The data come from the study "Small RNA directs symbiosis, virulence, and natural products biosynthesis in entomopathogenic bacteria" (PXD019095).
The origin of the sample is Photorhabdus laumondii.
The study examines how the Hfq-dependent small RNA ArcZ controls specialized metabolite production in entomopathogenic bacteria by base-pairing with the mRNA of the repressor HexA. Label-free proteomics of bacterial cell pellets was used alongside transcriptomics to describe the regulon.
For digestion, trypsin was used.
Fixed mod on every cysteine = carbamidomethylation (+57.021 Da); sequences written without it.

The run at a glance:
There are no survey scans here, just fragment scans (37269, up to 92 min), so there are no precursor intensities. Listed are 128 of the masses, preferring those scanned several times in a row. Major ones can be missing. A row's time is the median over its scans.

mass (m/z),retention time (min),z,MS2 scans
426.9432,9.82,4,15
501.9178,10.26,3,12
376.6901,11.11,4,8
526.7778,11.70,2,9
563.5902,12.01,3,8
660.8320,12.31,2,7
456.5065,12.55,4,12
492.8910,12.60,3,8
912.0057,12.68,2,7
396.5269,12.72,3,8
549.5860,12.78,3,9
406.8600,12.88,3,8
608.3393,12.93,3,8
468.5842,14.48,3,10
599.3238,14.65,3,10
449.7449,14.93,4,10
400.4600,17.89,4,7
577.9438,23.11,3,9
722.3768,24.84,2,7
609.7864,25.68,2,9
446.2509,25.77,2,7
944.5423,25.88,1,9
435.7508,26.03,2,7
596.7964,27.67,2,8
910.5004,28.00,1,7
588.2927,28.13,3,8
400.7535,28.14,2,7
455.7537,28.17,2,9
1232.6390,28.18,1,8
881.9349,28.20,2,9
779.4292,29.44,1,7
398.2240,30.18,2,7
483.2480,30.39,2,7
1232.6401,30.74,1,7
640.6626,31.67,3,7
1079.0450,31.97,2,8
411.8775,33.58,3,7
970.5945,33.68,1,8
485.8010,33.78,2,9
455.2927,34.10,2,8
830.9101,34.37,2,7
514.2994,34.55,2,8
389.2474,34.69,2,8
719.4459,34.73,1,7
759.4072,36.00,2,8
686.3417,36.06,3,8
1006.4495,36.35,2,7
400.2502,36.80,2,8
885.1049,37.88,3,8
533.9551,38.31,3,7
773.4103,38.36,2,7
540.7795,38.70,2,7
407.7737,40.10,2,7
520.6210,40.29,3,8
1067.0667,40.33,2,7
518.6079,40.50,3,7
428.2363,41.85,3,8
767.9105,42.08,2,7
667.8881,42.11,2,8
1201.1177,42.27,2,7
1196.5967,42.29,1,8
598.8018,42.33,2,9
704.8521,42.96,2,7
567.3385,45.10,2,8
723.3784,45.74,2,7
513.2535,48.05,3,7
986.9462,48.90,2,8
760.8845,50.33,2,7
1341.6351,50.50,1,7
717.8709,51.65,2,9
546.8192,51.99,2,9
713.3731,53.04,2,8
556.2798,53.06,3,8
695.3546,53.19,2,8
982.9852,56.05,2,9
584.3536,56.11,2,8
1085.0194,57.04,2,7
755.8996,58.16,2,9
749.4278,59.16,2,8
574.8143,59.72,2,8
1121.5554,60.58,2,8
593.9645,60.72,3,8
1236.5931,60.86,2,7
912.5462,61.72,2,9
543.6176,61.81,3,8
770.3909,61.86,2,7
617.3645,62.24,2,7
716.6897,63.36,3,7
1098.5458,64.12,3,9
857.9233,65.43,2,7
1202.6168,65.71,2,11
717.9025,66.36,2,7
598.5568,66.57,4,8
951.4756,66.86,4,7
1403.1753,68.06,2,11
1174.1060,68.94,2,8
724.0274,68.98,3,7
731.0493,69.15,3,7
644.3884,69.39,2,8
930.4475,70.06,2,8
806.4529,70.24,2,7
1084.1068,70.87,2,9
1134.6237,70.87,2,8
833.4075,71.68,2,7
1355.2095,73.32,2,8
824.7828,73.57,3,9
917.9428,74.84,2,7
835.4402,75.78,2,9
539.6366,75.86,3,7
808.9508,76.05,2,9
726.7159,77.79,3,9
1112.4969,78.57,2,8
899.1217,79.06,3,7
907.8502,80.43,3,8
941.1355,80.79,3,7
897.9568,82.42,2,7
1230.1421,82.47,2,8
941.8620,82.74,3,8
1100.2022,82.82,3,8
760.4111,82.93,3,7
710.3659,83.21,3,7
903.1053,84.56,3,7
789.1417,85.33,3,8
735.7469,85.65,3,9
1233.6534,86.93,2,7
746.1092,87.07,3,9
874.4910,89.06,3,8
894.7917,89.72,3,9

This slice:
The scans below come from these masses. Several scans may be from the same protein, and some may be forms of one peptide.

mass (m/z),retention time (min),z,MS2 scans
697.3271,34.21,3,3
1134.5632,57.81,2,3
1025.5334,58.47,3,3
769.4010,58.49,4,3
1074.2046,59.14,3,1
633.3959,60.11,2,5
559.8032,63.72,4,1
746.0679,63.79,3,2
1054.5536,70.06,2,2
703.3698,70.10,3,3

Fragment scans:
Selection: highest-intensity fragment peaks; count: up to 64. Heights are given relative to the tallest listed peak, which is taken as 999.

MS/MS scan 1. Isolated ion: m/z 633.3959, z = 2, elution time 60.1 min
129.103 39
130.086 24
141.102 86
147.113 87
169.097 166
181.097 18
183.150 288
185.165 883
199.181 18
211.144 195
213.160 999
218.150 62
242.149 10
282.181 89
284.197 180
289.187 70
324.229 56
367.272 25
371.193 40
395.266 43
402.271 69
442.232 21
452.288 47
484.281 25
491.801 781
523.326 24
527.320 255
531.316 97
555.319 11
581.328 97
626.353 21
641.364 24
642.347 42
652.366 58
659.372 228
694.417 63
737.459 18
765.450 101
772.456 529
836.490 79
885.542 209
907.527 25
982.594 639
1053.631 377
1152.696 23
What each peak is: 147.113 is y(1), 218.150 is y(2), 289.187 is y(3), 402.271 is y(4), 531.316 is y(5), 659.372 is y(6), 772.456 is y(7), 885.542 is y(8), 982.594 is y(9), 491.801 is y(9)(2+), 1053.631 is y(10), 527.320 is y(10)(2+), 1152.696 is y(11), 213.160 is b(2), 284.197 is b(3), 129.103 is y(1)-18, 130.086 is y(1)-17, 641.364 is y(6)-18, 642.347 is y(6)-17, 185.165 is a(2), 141.102 is internal AP-28, 169.097 is internal AP, 183.150 is internal PI-28, 211.144 is internal PI, 242.149 is internal LQ, 282.181 is internal API, 324.229 is internal PIL, 371.193 is internal LQE, 395.266 is internal APIL, 442.232 is internal QEIA, 452.288 is internal PILQ, 484.281 is internal ILQE, 581.328 is internal PILQE, 694.417 is internal PILQEI
Best candidate: LVAPILQEIAAK (almost certain)
Protein: 6-phosphogluconate dehydrogenase, decarboxylating (gndA, A0A6L9JIG6)

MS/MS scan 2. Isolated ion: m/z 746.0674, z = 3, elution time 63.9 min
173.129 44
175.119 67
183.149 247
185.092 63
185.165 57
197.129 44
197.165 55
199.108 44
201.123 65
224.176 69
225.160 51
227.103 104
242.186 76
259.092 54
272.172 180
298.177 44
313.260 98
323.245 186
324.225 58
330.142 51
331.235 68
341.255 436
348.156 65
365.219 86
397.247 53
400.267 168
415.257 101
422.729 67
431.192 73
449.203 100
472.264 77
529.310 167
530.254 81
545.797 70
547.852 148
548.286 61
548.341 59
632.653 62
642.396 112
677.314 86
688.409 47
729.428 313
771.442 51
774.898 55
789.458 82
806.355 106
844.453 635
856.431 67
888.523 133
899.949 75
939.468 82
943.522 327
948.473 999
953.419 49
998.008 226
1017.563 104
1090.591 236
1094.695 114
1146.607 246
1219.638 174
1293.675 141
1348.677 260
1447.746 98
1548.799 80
What each peak is: 175.119 is y(1), 272.172 is y(2), 400.267 is y(3), 529.310 is y(4), 642.396 is y(5), 729.428 is y(6), 365.219 is y(6)(2+), 844.453 is y(7), 422.729 is y(7)(2+), 943.522 is y(8), 472.264 is y(8)(2+), 1090.591 is y(9), 545.797 is y(9)(2+), 1219.638 is y(10), 1348.677 is y(11), 1447.746 is y(12), 1548.799 is y(13), 774.898 is y(13)(2+), 856.431 is y(14)(2+), 899.949 is y(15)(2+), 948.473 is y(16)(2+), 632.653 is y(16)(3+), 998.008 is y(17)(2+), 242.186 is b(2), 341.255 is b(3), 688.409 is b(6), 789.458 is b(7), 888.523 is b(8), 1017.563 is b(9), 1146.607 is b(10), 1293.675 is b(11), 939.468 is y(16)-18(2+), 224.176 is b(2)-18, 225.160 is b(2)-17, 323.245 is b(3)-18, 324.225 is b(3)-17, 771.442 is b(7)-18, 313.260 is a(3), 173.129 is internal TV-28, 185.092 is internal PS, 197.129 is internal VP, 201.123 is internal TV, 259.092 is internal EE, 330.142 is internal PSY-18, 348.156 is internal PSY, 397.247 is internal LVPS, 449.203 is internal PSYT, 677.314 is internal PSYTVE
Best candidate: KLVPSYTVEEFVDSLEKPR (almost certain)
Protein: 6-phosphogluconate dehydrogenase, decarboxylating (gndA, A0A6L9JIG6)

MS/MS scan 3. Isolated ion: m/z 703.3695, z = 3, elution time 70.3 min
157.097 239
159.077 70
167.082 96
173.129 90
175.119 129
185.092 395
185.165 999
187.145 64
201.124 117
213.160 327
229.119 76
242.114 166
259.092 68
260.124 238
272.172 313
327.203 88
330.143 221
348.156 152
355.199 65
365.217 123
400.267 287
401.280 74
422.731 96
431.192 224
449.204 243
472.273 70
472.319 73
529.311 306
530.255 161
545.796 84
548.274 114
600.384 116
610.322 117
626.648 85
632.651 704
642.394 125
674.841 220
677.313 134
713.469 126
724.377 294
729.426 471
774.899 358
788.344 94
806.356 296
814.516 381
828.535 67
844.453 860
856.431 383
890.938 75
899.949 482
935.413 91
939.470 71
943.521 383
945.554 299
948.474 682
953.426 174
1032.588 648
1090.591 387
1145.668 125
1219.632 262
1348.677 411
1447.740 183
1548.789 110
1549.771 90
Against scan 2, this peptide measures about 128.09 Da lighter. Recurring here: that scan's y(11), y(12), y(13), y(13)(2+), y(14)(2+), y(15)(2+), y(16)(2+) and y(16)(3+). Shifted by that mass: that scan's b(3) to 213.160 (b(2) here).
What each peak is: 175.119 is y(1), 272.172 is y(2), 400.267 is y(3), 529.311 is y(4), 642.394 is y(5), 729.426 is y(6), 365.217 is y(6)(2+), 844.453 is y(7), 422.731 is y(7)(2+), 943.521 is y(8), 1090.591 is y(9), 545.796 is y(9)(2+), 1219.632 is y(10), 610.322 is y(10)(2+), 1348.677 is y(11), 674.841 is y(11)(2+), 1447.740 is y(12), 724.377 is y(12)(2+), 1548.789 is y(13), 774.899 is y(13)(2+), 856.431 is y(14)(2+), 899.949 is y(15)(2+), 948.474 is y(16)(2+), 632.651 is y(16)(3+), 213.160 is b(2), 890.938 is y(15)-18(2+), 939.470 is y(16)-18(2+), 185.165 is a(2), 157.097 is internal PS-28, 167.082 is internal PS-18, 173.129 is internal TV-28, 185.092 is internal PS, 201.124 is internal TV, 229.119 is internal VE, 259.092 is internal EE, 330.143 is internal PSY-18, 348.156 is internal PSY, 355.199 is internal EKP, 449.204 is internal PSYT, 548.274 is internal PSYTV, 677.313 is internal PSYTVE, 1549.771 is y(13)+i
Best candidate: LVPSYTVEEFVDSLEKPR (almost certain)
Protein: 6-phosphogluconate dehydrogenase, decarboxylating (gndA, A0A6L9JIG6)
Looks chimeric with: TGTLSMTLQALLR, 2+, precursor 702.90. Ions: 159.077 is b(2), 260.124 is b(3), 472.319 is y(4), 600.384 is y(5), 713.469 is y(6), 814.516 is y(7), 945.554 is y(8), 1032.588 is y(9), 1145.668 is y(10)

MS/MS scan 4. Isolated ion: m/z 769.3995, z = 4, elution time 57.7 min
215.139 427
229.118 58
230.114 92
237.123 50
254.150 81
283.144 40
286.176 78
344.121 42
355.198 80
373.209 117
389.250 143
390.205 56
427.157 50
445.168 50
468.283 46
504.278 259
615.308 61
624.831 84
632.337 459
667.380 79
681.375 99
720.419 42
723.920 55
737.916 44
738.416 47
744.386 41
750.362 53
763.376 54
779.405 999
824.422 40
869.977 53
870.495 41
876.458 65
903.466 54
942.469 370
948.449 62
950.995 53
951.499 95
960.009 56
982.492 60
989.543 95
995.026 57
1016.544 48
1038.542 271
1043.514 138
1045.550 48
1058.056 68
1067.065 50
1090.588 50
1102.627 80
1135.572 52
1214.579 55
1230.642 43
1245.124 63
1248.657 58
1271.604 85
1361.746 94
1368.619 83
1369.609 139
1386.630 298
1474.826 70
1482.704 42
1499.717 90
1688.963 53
What each peak is: 389.250 is y(3), 504.278 is y(4), 632.337 is y(5), 779.405 is y(6), 390.205 is y(6)(2+), 942.469 is y(7), 1043.514 is y(8), 1214.579 is y(10), 1271.604 is y(11), 1386.630 is y(12), 1499.717 is y(13), 750.362 is y(13)(2+), 215.139 is b(2), 286.176 is b(3), 373.209 is b(4), 1688.963 is b(16), 1016.544 is b(20)(2+), 1067.065 is b(21)(2+), 615.308 is y(5)-17, 1368.619 is y(12)-18, 1369.609 is y(12)-17, 355.198 is b(4)-18, 468.283 is b(5)-18, 950.995 is b(19)-17(2+), 1058.056 is b(21)-18(2+), 229.118 is internal LD, 344.121 is internal DGGN, 951.499 is b(19)-17(2+)+i
Best candidate: TIASLTPHLDKGDILIDGGNTYFQDTIR (highly likely)
Protein: 6-phosphogluconate dehydrogenase, decarboxylating (gndA, A0A6L9JIG6)

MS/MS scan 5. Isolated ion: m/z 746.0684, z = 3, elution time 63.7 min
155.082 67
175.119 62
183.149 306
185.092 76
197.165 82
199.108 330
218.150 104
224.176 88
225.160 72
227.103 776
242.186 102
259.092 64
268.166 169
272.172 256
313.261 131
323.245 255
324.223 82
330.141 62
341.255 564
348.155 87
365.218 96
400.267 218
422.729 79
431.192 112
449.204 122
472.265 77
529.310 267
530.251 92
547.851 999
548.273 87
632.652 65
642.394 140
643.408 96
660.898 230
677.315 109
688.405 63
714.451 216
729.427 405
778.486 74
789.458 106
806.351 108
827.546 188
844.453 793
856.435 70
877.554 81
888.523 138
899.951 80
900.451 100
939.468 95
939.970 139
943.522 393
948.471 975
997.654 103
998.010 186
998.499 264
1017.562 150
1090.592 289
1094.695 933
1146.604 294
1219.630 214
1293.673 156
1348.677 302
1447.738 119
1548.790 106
The same precursor as scan 2 and at about the same time. Shared peaks include that scan's y(11), y(12), y(13), y(14)(2+), y(15)(2+), y(16)(2+), y(16)(3+) and y(17)(2+).
What each peak is: 175.119 is y(1), 272.172 is y(2), 400.267 is y(3), 529.310 is y(4), 642.394 is y(5), 729.427 is y(6), 365.218 is y(6)(2+), 844.453 is y(7), 422.729 is y(7)(2+), 943.522 is y(8), 472.265 is y(8)(2+), 1090.592 is y(9), 1219.630 is y(10), 1348.677 is y(11), 1447.738 is y(12), 1548.790 is y(13), 856.435 is y(14)(2+), 899.951 is y(15)(2+), 948.471 is y(16)(2+), 632.652 is y(16)(3+), 998.010 is y(17)(2+), 242.186 is b(2), 341.255 is b(3), 688.405 is b(6), 789.458 is b(7), 888.523 is b(8), 1017.562 is b(9), 1146.604 is b(10), 1293.673 is b(11), 939.468 is y(16)-18(2+), 224.176 is b(2)-18, 225.160 is b(2)-17, 323.245 is b(3)-18, 313.261 is a(3), 185.092 is internal PS, 259.092 is internal EE, 330.141 is internal PSY-18, 348.155 is internal PSY, 449.204 is internal PSYT, 548.273 is internal PSYTV, 677.315 is internal PSYTVE, 643.408 is y(5)+i, 900.451 is y(15)(2+)+i, 939.970 is y(16)-18(2+)+i, 998.499 is y(17)(2+)+i
Best candidate: KLVPSYTVEEFVDSLEKPR (almost certain)
Protein: 6-phosphogluconate dehydrogenase, decarboxylating (gndA, A0A6L9JIG6)

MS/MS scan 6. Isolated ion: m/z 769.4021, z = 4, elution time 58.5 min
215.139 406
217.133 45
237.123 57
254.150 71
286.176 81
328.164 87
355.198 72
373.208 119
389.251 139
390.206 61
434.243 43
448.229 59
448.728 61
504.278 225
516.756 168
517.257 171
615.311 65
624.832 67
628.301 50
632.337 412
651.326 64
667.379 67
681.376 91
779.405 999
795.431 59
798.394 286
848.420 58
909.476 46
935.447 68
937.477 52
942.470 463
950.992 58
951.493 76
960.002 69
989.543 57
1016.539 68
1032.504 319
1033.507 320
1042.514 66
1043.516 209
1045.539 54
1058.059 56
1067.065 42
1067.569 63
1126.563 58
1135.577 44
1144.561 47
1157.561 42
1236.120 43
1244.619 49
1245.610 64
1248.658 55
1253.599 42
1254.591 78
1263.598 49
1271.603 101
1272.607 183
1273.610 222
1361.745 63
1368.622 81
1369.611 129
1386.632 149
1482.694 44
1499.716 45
Same precursor as scan 4. Recurring here: that scan's y(5), y(6), y(6)(2+), y(7), y(8), y(11), y(12) and y(13).
What each peak is: 389.251 is y(3), 504.278 is y(4), 632.337 is y(5), 779.405 is y(6), 390.206 is y(6)(2+), 942.470 is y(7), 1043.516 is y(8), 1157.561 is y(9), 1271.603 is y(11), 1386.632 is y(12), 1499.716 is y(13), 1244.619 is y(22)(2+), 215.139 is b(2), 286.176 is b(3), 373.208 is b(4), 1016.539 is b(20)(2+), 1067.065 is b(21)(2+), 615.311 is y(5)-17, 1253.599 is y(11)-18, 1368.622 is y(12)-18, 1369.611 is y(12)-17, 1482.694 is y(13)-17, 798.394 is y(14)-17(2+), 1236.120 is y(22)-17(2+), 355.198 is b(4)-18, 1058.059 is b(21)-18(2+), 1067.569 is b(21)(2+)+i
Best candidate: TIASLTPHLDKGDILIDGGNTYFQDTIR (almost certain)
Protein: 6-phosphogluconate dehydrogenase, decarboxylating (gndA, A0A6L9JIG6)
Looks chimeric with: FRPSYFPFTEPSAEVDVMGK, 3+, precursor 768.71. Ions: 434.243 is y(4), 651.326 is b(5), 848.420 is y(8), 935.447 is y(9), 1032.504 is y(10), 1042.514 is b(8), 1272.607 is b(10)

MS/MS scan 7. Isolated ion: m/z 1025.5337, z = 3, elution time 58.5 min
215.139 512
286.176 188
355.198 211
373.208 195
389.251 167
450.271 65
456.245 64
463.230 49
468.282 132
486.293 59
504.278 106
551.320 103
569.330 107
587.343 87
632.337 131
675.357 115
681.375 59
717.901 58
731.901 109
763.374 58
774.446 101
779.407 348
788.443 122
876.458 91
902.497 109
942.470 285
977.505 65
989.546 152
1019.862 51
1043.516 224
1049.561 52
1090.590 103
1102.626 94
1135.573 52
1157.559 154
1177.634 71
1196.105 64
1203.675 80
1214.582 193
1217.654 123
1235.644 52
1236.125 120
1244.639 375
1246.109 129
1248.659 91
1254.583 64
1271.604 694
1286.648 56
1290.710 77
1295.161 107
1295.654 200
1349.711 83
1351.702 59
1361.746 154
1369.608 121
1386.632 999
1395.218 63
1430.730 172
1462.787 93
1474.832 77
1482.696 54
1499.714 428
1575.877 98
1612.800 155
The same neutral mass as scan 6, at another charge and at about the same time. Shared peaks include scan 6's y(6), y(7), y(8), y(9), y(11), y(12), y(13) and y(22)(2+).
What each peak is: 389.251 is y(3), 504.278 is y(4), 632.337 is y(5), 779.407 is y(6), 942.470 is y(7), 1043.516 is y(8), 1157.559 is y(9), 1214.582 is y(10), 1271.604 is y(11), 1386.632 is y(12), 1499.714 is y(13), 1612.800 is y(14), 1196.105 is y(21)(2+), 1244.639 is y(22)(2+), 1295.161 is y(23)(2+), 1351.702 is y(24)(2+), 1395.218 is y(25)(2+), 1430.730 is y(26)(2+), 215.139 is b(2), 286.176 is b(3), 373.208 is b(4), 486.293 is b(5), 587.343 is b(6), 1049.561 is b(10), 1349.711 is b(13), 675.357 is b(13)(2+), 1462.787 is b(14), 731.901 is b(14)(2+), 1575.877 is b(15), 788.443 is b(15)(2+), 902.497 is b(17)(2+), 463.230 is y(7)-17(2+), 1254.583 is y(11)-17, 1369.608 is y(12)-17, 1482.696 is y(13)-17, 1236.125 is y(22)-17(2+), 1286.648 is y(23)-17(2+), 355.198 is b(4)-18, 468.282 is b(5)-18, 569.330 is b(6)-18, 1217.654 is b(12)-17, 1019.862 is precursor-17(3+), 1295.654 is y(23)(2+)+i
Best candidate: TIASLTPHLDKGDILIDGGNTYFQDTIR (almost certain)
Protein: 6-phosphogluconate dehydrogenase, decarboxylating (gndA, A0A6L9JIG6)

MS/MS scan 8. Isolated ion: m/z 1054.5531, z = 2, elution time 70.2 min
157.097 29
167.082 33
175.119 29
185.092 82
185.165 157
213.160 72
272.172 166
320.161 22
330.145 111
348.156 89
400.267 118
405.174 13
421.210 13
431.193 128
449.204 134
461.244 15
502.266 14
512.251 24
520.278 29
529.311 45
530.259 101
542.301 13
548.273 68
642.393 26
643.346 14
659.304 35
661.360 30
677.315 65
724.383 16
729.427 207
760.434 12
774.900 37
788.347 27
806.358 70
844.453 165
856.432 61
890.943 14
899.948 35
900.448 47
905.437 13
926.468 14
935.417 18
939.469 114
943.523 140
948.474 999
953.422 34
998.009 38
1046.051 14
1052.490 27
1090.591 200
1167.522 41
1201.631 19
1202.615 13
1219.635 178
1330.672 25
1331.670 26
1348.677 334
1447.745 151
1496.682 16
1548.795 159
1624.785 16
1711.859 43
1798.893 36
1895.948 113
The same neutral mass as scan 3, at another charge and at about the same time. The peaks in common include that scan's y(11), y(12), y(12)(2+), y(13), y(13)(2+), y(14)(2+), y(15)(2+) and y(16)(2+).
What each peak is: 175.119 is y(1), 272.172 is y(2), 400.267 is y(3), 529.311 is y(4), 642.393 is y(5), 729.427 is y(6), 844.453 is y(7), 943.523 is y(8), 1090.591 is y(9), 1219.635 is y(10), 1348.677 is y(11), 1447.745 is y(12), 724.383 is y(12)(2+), 1548.795 is y(13), 774.900 is y(13)(2+), 1711.859 is y(14), 856.432 is y(14)(2+), 1798.893 is y(15), 899.948 is y(15)(2+), 1895.948 is y(16), 948.474 is y(16)(2+), 998.009 is y(17)(2+), 213.160 is b(2), 661.360 is b(6), 1201.631 is y(10)-18, 1202.615 is y(10)-17, 1330.672 is y(11)-18, 890.943 is y(15)-18(2+), 939.469 is y(16)-18(2+), 542.301 is b(5)-18, 643.346 is b(6)-18, 185.165 is a(2), 157.097 is internal PS-28, 167.082 is internal PS-18, 185.092 is internal PS, 330.145 is internal PSY-18, 348.156 is internal PSY, 449.204 is internal PSYT, 548.273 is internal PSYTV, 677.315 is internal PSYTVE, 900.448 is y(15)(2+)+i, 1331.670 is y(11)-18+i
Best candidate: LVPSYTVEEFVDSLEKPR (almost certain)
Protein: 6-phosphogluconate dehydrogenase, decarboxylating (gndA, A0A6L9JIG6)

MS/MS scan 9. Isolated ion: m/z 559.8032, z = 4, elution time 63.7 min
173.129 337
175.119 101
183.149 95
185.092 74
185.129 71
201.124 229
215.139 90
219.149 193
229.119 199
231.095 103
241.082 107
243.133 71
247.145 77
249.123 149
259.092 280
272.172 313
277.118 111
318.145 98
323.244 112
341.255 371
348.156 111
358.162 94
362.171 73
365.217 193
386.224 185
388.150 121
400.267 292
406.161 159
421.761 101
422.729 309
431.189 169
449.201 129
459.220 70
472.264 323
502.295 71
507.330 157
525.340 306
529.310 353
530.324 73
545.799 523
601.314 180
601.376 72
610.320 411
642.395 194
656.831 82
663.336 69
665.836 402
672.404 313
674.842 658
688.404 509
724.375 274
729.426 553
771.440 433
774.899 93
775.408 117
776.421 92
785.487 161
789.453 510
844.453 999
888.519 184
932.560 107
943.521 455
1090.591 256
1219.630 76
Same neutral mass as scan 5, in a different charge state and at about the same time. The peaks in common include scan 5's y(6), y(6)(2+), y(7), y(7)(2+), y(8), y(8)(2+), y(9) and y(10).
What each peak is: 175.119 is y(1), 272.172 is y(2), 400.267 is y(3), 529.310 is y(4), 642.395 is y(5), 729.426 is y(6), 365.217 is y(6)(2+), 844.453 is y(7), 422.729 is y(7)(2+), 943.521 is y(8), 472.264 is y(8)(2+), 1090.591 is y(9), 545.799 is y(9)(2+), 1219.630 is y(10), 610.320 is y(10)(2+), 674.842 is y(11)(2+), 724.375 is y(12)(2+), 774.899 is y(13)(2+), 341.255 is b(3), 525.340 is b(5), 688.404 is b(6), 789.453 is b(7), 888.519 is b(8), 601.314 is y(10)-18(2+), 665.836 is y(11)-18(2+), 323.244 is b(3)-18, 507.330 is b(5)-18, 771.440 is b(7)-18, 386.224 is b(7)-18(2+), 173.129 is internal TV-28, 185.092 is internal PS, 201.124 is internal TV, 215.139 is internal LE-28, 219.149 is internal FV-28, 229.119 is internal VE, 231.095 is internal EE-28, 241.082 is internal EE-18, 243.133 is internal LE, 247.145 is internal FV, 249.123 is internal EF-28, 259.092 is internal EE, 277.118 is internal EF, 348.156 is internal PSY, 358.162 is internal VEE, 362.171 is internal FVD, 388.150 is internal EEF-18, 406.161 is internal EEF, 449.201 is internal PSYT, 775.408 is y(13)(2+)+i
Best candidate: KLVPSYTVEEFVDSLEKPR (almost certain)
Protein: 6-phosphogluconate dehydrogenase, decarboxylating (gndA, A0A6L9JIG6)

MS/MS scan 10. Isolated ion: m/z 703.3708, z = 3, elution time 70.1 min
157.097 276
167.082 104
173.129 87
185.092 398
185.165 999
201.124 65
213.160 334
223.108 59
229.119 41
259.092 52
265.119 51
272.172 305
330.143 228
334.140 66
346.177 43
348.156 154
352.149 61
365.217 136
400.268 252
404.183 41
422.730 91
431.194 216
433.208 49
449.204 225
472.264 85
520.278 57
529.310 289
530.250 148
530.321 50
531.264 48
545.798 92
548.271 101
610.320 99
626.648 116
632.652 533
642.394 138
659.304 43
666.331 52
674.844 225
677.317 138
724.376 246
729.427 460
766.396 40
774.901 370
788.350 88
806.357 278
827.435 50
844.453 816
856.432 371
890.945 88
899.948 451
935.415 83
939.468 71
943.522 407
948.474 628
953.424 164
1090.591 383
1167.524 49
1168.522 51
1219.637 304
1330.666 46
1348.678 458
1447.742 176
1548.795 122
The same neutral mass as scan 8, in a different charge state and at about the same time. The peaks in common include that scan's y(11), y(12), y(12)(2+), y(13), y(13)(2+), y(14)(2+), y(15)(2+) and y(16)(2+).
What each peak is: 272.172 is y(2), 400.268 is y(3), 529.310 is y(4), 642.394 is y(5), 729.427 is y(6), 365.217 is y(6)(2+), 844.453 is y(7), 422.730 is y(7)(2+), 943.522 is y(8), 472.264 is y(8)(2+), 1090.591 is y(9), 545.798 is y(9)(2+), 1219.637 is y(10), 610.320 is y(10)(2+), 1348.678 is y(11), 674.844 is y(11)(2+), 1447.742 is y(12), 724.376 is y(12)(2+), 1548.795 is y(13), 774.901 is y(13)(2+), 856.432 is y(14)(2+), 899.948 is y(15)(2+), 948.474 is y(16)(2+), 632.652 is y(16)(3+), 213.160 is b(2), 827.435 is y(7)-17, 1330.666 is y(11)-18, 666.331 is y(11)-17(2+), 890.945 is y(15)-18(2+), 939.468 is y(16)-18(2+), 185.165 is a(2), 157.097 is internal PS-28, 167.082 is internal PS-18, 173.129 is internal TV-28, 185.092 is internal PS, 201.124 is internal TV, 229.119 is internal VE, 259.092 is internal EE, 265.119 is internal YT, 330.143 is internal PSY-18, 334.140 is internal SYT-18, 348.156 is internal PSY, 352.149 is internal SYT, 449.204 is internal PSYT, 548.271 is internal PSYTV, 677.317 is internal PSYTVE, 530.321 is y(4)+i
Best candidate: LVPSYTVEEFVDSLEKPR (almost certain)
Protein: 6-phosphogluconate dehydrogenase, decarboxylating (gndA, A0A6L9JIG6)

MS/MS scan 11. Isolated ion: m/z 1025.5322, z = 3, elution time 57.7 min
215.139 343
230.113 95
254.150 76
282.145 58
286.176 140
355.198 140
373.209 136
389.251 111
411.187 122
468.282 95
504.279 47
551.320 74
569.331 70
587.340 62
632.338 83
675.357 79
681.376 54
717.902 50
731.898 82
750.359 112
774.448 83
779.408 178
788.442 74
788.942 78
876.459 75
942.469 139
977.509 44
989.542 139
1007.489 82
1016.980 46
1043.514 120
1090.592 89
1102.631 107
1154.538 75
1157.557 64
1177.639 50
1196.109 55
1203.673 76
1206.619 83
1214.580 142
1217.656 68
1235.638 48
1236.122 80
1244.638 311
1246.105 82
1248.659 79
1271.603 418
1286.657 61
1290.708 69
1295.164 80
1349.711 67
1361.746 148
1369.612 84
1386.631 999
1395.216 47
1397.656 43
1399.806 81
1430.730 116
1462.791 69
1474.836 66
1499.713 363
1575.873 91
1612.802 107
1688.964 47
The same precursor as scan 7. Shared peaks include that scan's y(12), y(13), y(14), y(21)(2+), y(22)(2+), y(23)(2+), y(25)(2+) and y(26)(2+).
What each peak is: 389.251 is y(3), 504.279 is y(4), 632.338 is y(5), 779.408 is y(6), 942.469 is y(7), 1043.514 is y(8), 1157.557 is y(9), 1214.580 is y(10), 1271.603 is y(11), 1386.631 is y(12), 1499.713 is y(13), 750.359 is y(13)(2+), 1612.802 is y(14), 1196.109 is y(21)(2+), 1244.638 is y(22)(2+), 1295.164 is y(23)(2+), 1395.216 is y(25)(2+), 1430.730 is y(26)(2+), 215.139 is b(2), 286.176 is b(3), 373.209 is b(4), 587.340 is b(6), 1349.711 is b(13), 675.357 is b(13)(2+), 1462.791 is b(14), 731.898 is b(14)(2+), 1575.873 is b(15), 788.442 is b(15)(2+), 1688.964 is b(16), 1369.612 is y(12)-17, 1236.122 is y(22)-17(2+), 355.198 is b(4)-18, 468.282 is b(5)-18, 569.331 is b(6)-18, 1217.656 is b(12)-17, 788.942 is b(15)(2+)+i
Best candidate: TIASLTPHLDKGDILIDGGNTYFQDTIR (almost certain)
Protein: 6-phosphogluconate dehydrogenase, decarboxylating (gndA, A0A6L9JIG6)

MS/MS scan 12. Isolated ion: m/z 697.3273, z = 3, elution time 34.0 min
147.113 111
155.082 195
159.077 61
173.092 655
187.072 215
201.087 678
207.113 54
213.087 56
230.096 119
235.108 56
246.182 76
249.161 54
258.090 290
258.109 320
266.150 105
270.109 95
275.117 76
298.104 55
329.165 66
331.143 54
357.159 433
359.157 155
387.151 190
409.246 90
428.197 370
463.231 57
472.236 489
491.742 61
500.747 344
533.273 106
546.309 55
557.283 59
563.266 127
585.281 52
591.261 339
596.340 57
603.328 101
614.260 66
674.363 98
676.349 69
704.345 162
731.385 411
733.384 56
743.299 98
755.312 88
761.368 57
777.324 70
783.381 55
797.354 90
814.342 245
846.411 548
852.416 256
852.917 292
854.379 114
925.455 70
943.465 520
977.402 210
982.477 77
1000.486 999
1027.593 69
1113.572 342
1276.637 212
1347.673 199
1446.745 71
What each peak is: 147.113 is y(1), 246.182 is y(2), 409.246 is y(3), 546.309 is y(4), 603.328 is y(5), 674.363 is y(6), 731.385 is y(7), 846.411 is y(8), 943.465 is y(9), 472.236 is y(9)(2+), 1000.486 is y(10), 500.747 is y(10)(2+), 1113.572 is y(11), 1276.637 is y(12), 1347.673 is y(13), 1446.745 is y(14), 852.416 is y(16)(2+), 201.087 is b(2), 258.109 is b(3), 387.151 is b(4), 743.299 is b(7), 814.342 is b(8), 977.402 is b(9), 925.455 is y(9)-18, 463.231 is y(9)-18(2+), 982.477 is y(10)-18, 491.742 is y(10)-18(2+), 173.092 is a(2), 359.157 is a(4), 155.082 is internal GP, 159.077 is internal EG-28, 187.072 is internal EG, 207.113 is internal AY-28, 213.087 is internal PD, 230.096 is internal PC-28, 235.108 is internal AY, 258.090 is internal PC, 270.109 is internal GPD, 331.143 is internal CVA, 357.159 is internal PCV, 428.197 is internal PCVA, 591.261 is internal PCVAY, 704.345 is internal PCVAYI, 852.917 is y(16)(2+)+i
Best candidate: AEGEPCVAYIGPDGAGHYVK (almost certain)
Protein: 6-phosphogluconate dehydrogenase, decarboxylating (gndA, A0A6L9JIG6)

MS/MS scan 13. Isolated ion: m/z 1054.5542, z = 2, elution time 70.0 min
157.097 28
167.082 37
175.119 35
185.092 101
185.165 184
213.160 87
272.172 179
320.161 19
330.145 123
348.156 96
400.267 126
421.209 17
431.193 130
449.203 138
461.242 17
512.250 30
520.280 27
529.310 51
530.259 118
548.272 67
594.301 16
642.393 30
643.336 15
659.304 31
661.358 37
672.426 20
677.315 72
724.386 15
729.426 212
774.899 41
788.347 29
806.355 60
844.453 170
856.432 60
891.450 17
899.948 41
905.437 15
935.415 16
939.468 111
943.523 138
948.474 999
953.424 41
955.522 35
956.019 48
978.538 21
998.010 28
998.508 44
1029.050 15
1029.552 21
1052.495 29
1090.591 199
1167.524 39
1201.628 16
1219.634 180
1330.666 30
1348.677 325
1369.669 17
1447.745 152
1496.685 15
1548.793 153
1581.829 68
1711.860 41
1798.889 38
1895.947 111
Same precursor as scan 8 and at about the same time. Recurring here: scan 8's y(13)(2+), y(14), y(14)(2+), y(15), y(15)(2+), y(16), y(16)(2+) and y(17)(2+).
What each peak is: 175.119 is y(1), 272.172 is y(2), 400.267 is y(3), 529.310 is y(4), 642.393 is y(5), 729.426 is y(6), 844.453 is y(7), 943.523 is y(8), 1090.591 is y(9), 1219.634 is y(10), 1348.677 is y(11), 1447.745 is y(12), 1548.793 is y(13), 774.899 is y(13)(2+), 1711.860 is y(14), 856.432 is y(14)(2+), 1798.889 is y(15), 899.948 is y(15)(2+), 1895.947 is y(16), 948.474 is y(16)(2+), 998.010 is y(17)(2+), 213.160 is b(2), 661.358 is b(6), 1201.628 is y(10)-18, 1330.666 is y(11)-18, 939.468 is y(16)-18(2+), 185.165 is a(2), 157.097 is internal PS-28, 167.082 is internal PS-18, 185.092 is internal PS, 330.145 is internal PSY-18, 348.156 is internal PSY, 449.203 is internal PSYT, 548.272 is internal PSYTV, 677.315 is internal PSYTVE, 998.508 is y(17)(2+)+i
Best candidate: LVPSYTVEEFVDSLEKPR (almost certain)
Protein: 6-phosphogluconate dehydrogenase, decarboxylating (gndA, A0A6L9JIG6)

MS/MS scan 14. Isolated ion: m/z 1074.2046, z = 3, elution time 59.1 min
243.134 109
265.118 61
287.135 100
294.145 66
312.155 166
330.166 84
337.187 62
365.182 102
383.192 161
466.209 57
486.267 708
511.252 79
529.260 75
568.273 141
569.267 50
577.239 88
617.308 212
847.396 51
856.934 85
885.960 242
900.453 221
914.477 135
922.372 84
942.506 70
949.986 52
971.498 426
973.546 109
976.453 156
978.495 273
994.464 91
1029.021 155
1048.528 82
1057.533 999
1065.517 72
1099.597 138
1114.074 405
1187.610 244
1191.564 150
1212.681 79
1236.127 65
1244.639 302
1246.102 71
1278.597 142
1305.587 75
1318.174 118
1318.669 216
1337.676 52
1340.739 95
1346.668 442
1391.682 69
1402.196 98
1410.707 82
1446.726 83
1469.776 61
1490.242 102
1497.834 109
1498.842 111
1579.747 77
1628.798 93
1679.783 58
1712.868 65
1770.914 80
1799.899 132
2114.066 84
What each peak is: 486.267 is y(5), 617.308 is y(6), 914.477 is y(9), 971.498 is y(10), 1099.597 is y(11), 1212.681 is y(12), 1340.739 is y(14), 1469.776 is y(15), 1712.868 is y(18), 856.934 is y(18)(2+), 1799.899 is y(19), 900.453 is y(19)(2+), 949.986 is y(20)(2+), 978.495 is y(21)(2+), 1029.021 is y(22)(2+), 2114.066 is y(23), 1057.533 is y(23)(2+), 1114.074 is y(24)(2+), 1187.610 is y(25)(2+), 1244.639 is y(26)(2+), 1318.174 is y(27)(2+), 1346.668 is y(28)(2+), 1410.707 is y(29)(2+), 243.134 is b(2), 330.166 is b(3), 529.260 is b(5), 847.396 is b(8), 994.464 is b(9), 1246.102 is b(26)(2+), 1048.528 is y(23)-18(2+), 1236.127 is y(26)-17(2+), 1337.676 is y(28)-18(2+), 1402.196 is y(29)-17(2+), 312.155 is b(3)-18, 383.192 is b(4)-18, 511.252 is b(5)-18, 568.273 is b(6)-18, 976.453 is b(9)-18, 287.135 is internal SAQ, 466.209 is internal GFNF, 569.267 is b(6)-18+i, 1318.669 is y(27)(2+)+i
Best candidate: ELSAQGFNFIGTGVSGGEEGALKGPSIMPGGQK (almost certain)
Protein: 6-phosphogluconate dehydrogenase, decarboxylating (gndA, A0A6L9JIG6)

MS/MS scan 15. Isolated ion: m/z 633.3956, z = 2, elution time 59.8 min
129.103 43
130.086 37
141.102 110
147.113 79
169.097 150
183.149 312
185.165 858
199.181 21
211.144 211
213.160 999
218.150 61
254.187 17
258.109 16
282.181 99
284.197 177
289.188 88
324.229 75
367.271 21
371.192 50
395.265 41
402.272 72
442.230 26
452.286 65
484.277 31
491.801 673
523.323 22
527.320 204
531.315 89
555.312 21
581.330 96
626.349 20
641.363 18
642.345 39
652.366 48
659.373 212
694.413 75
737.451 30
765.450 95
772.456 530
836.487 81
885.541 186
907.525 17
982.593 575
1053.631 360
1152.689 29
The same precursor as scan 1 and at about the same time. Recurring here: scan 1's y(5), y(6), y(7), y(8), y(9), y(9)(2+), y(10) and y(10)(2+).
What each peak is: 147.113 is y(1), 218.150 is y(2), 289.188 is y(3), 402.272 is y(4), 531.315 is y(5), 659.373 is y(6), 772.456 is y(7), 885.541 is y(8), 982.593 is y(9), 491.801 is y(9)(2+), 1053.631 is y(10), 527.320 is y(10)(2+), 213.160 is b(2), 284.197 is b(3), 129.103 is y(1)-18, 130.086 is y(1)-17, 641.363 is y(6)-18, 642.345 is y(6)-17, 185.165 is a(2), 141.102 is internal AP-28, 169.097 is internal AP, 183.149 is internal PI-28, 211.144 is internal PI, 258.109 is internal QE, 282.181 is internal API, 324.229 is internal PIL, 371.192 is internal LQE, 395.265 is internal APIL, 442.230 is internal QEIA, 452.286 is internal PILQ, 484.277 is internal ILQE, 581.330 is internal PILQE, 694.413 is internal PILQEI
Best candidate: LVAPILQEIAAK (almost certain)
Protein: 6-phosphogluconate dehydrogenase, decarboxylating (gndA, A0A6L9JIG6)

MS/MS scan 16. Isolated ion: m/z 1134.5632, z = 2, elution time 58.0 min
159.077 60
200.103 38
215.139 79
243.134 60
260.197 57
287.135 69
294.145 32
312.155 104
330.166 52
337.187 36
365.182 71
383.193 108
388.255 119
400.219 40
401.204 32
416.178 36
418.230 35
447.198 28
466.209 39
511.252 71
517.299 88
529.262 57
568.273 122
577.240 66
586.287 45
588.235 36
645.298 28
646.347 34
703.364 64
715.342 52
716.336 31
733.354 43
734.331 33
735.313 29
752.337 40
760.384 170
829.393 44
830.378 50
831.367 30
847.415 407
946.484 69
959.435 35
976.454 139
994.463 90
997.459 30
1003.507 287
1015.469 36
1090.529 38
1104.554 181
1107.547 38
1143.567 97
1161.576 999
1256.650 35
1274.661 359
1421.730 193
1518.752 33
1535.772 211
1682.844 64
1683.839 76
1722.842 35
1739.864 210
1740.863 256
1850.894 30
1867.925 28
Compared with scan 14, the neutral mass is about 952.48 Da lighter. Shared peaks include scan 14's b(2), b(3), b(5) and b(9). Shifted by that mass: that scan's y(12) to 260.197 (y(2) here), y(14) to 388.255 (y(4) here), y(15) to 517.299 (y(5) here), y(18) to 760.384 (y(8) here), y(23) to 1161.576 (y(13) here).
What each peak is: 260.197 is y(2), 388.255 is y(4), 517.299 is y(5), 646.347 is y(6), 703.364 is y(7), 760.384 is y(8), 946.484 is y(10), 1003.507 is y(11), 1104.554 is y(12), 1161.576 is y(13), 1274.661 is y(14), 1535.772 is y(16), 1682.844 is y(17), 1739.864 is y(18), 1867.925 is y(19), 243.134 is b(2), 330.166 is b(3), 401.204 is b(4), 529.262 is b(5), 586.287 is b(6), 733.354 is b(7), 994.463 is b(9), 1107.547 is b(10), 1143.567 is y(13)-18, 1256.650 is y(14)-18, 1518.752 is y(16)-17, 1722.842 is y(18)-17, 1850.894 is y(19)-17, 312.155 is b(3)-18, 383.193 is b(4)-18, 511.252 is b(5)-18, 568.273 is b(6)-18, 715.342 is b(7)-18, 829.393 is b(8)-18, 976.454 is b(9)-18, 1090.529 is b(10)-17, 215.139 is a(2), 159.077 is internal SA, 200.103 is internal AQ, 287.135 is internal SAQ, 400.219 is internal LSAQ, 447.198 is internal QGFN, 466.209 is internal GFNF, 716.336 is b(7)-18+i, 1683.839 is y(17)+i, 1740.863 is y(18)+i
Best candidate: ELSAQGFNFIGTGVSGGEEGALK (almost certain)
Protein: 6-phosphogluconate dehydrogenase, decarboxylating (gndA, A0A6L9JIG6)

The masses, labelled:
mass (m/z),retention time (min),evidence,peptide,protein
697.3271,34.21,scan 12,AEGEPCVAYIGPDGAGHYVK,gndA
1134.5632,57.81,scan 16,ELSAQGFNFIGTGVSGGEEGALK,gndA
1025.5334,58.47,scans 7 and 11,TIASLTPHLDKGDILIDGGNTYFQDTIR,gndA
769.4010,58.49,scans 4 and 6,TIASLTPHLDKGDILIDGGNTYFQDTIR,gndA
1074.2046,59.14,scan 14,ELSAQGFNFIGTGVSGGEEGALKGPSIMPGGQK,gndA
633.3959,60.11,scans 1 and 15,LVAPILQEIAAK,gndA
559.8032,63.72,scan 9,KLVPSYTVEEFVDSLEKPR,gndA
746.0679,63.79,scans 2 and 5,KLVPSYTVEEFVDSLEKPR,gndA
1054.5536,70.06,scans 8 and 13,LVPSYTVEEFVDSLEKPR,gndA
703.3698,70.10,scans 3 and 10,LVPSYTVEEFVDSLEKPR,gndA

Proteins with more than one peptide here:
- Scans 1, 2, 3, 4, 5, 6, 7, 8, 9, 10, 11, 12, 13, 14, 15 and 16: 7 peptides of 6-phosphogluconate dehydrogenase, decarboxylating (gndA, A0A6L9JIG6). These scans cover residues 50-68, 83-110, 114-146 and 151-182 of its 468 residues.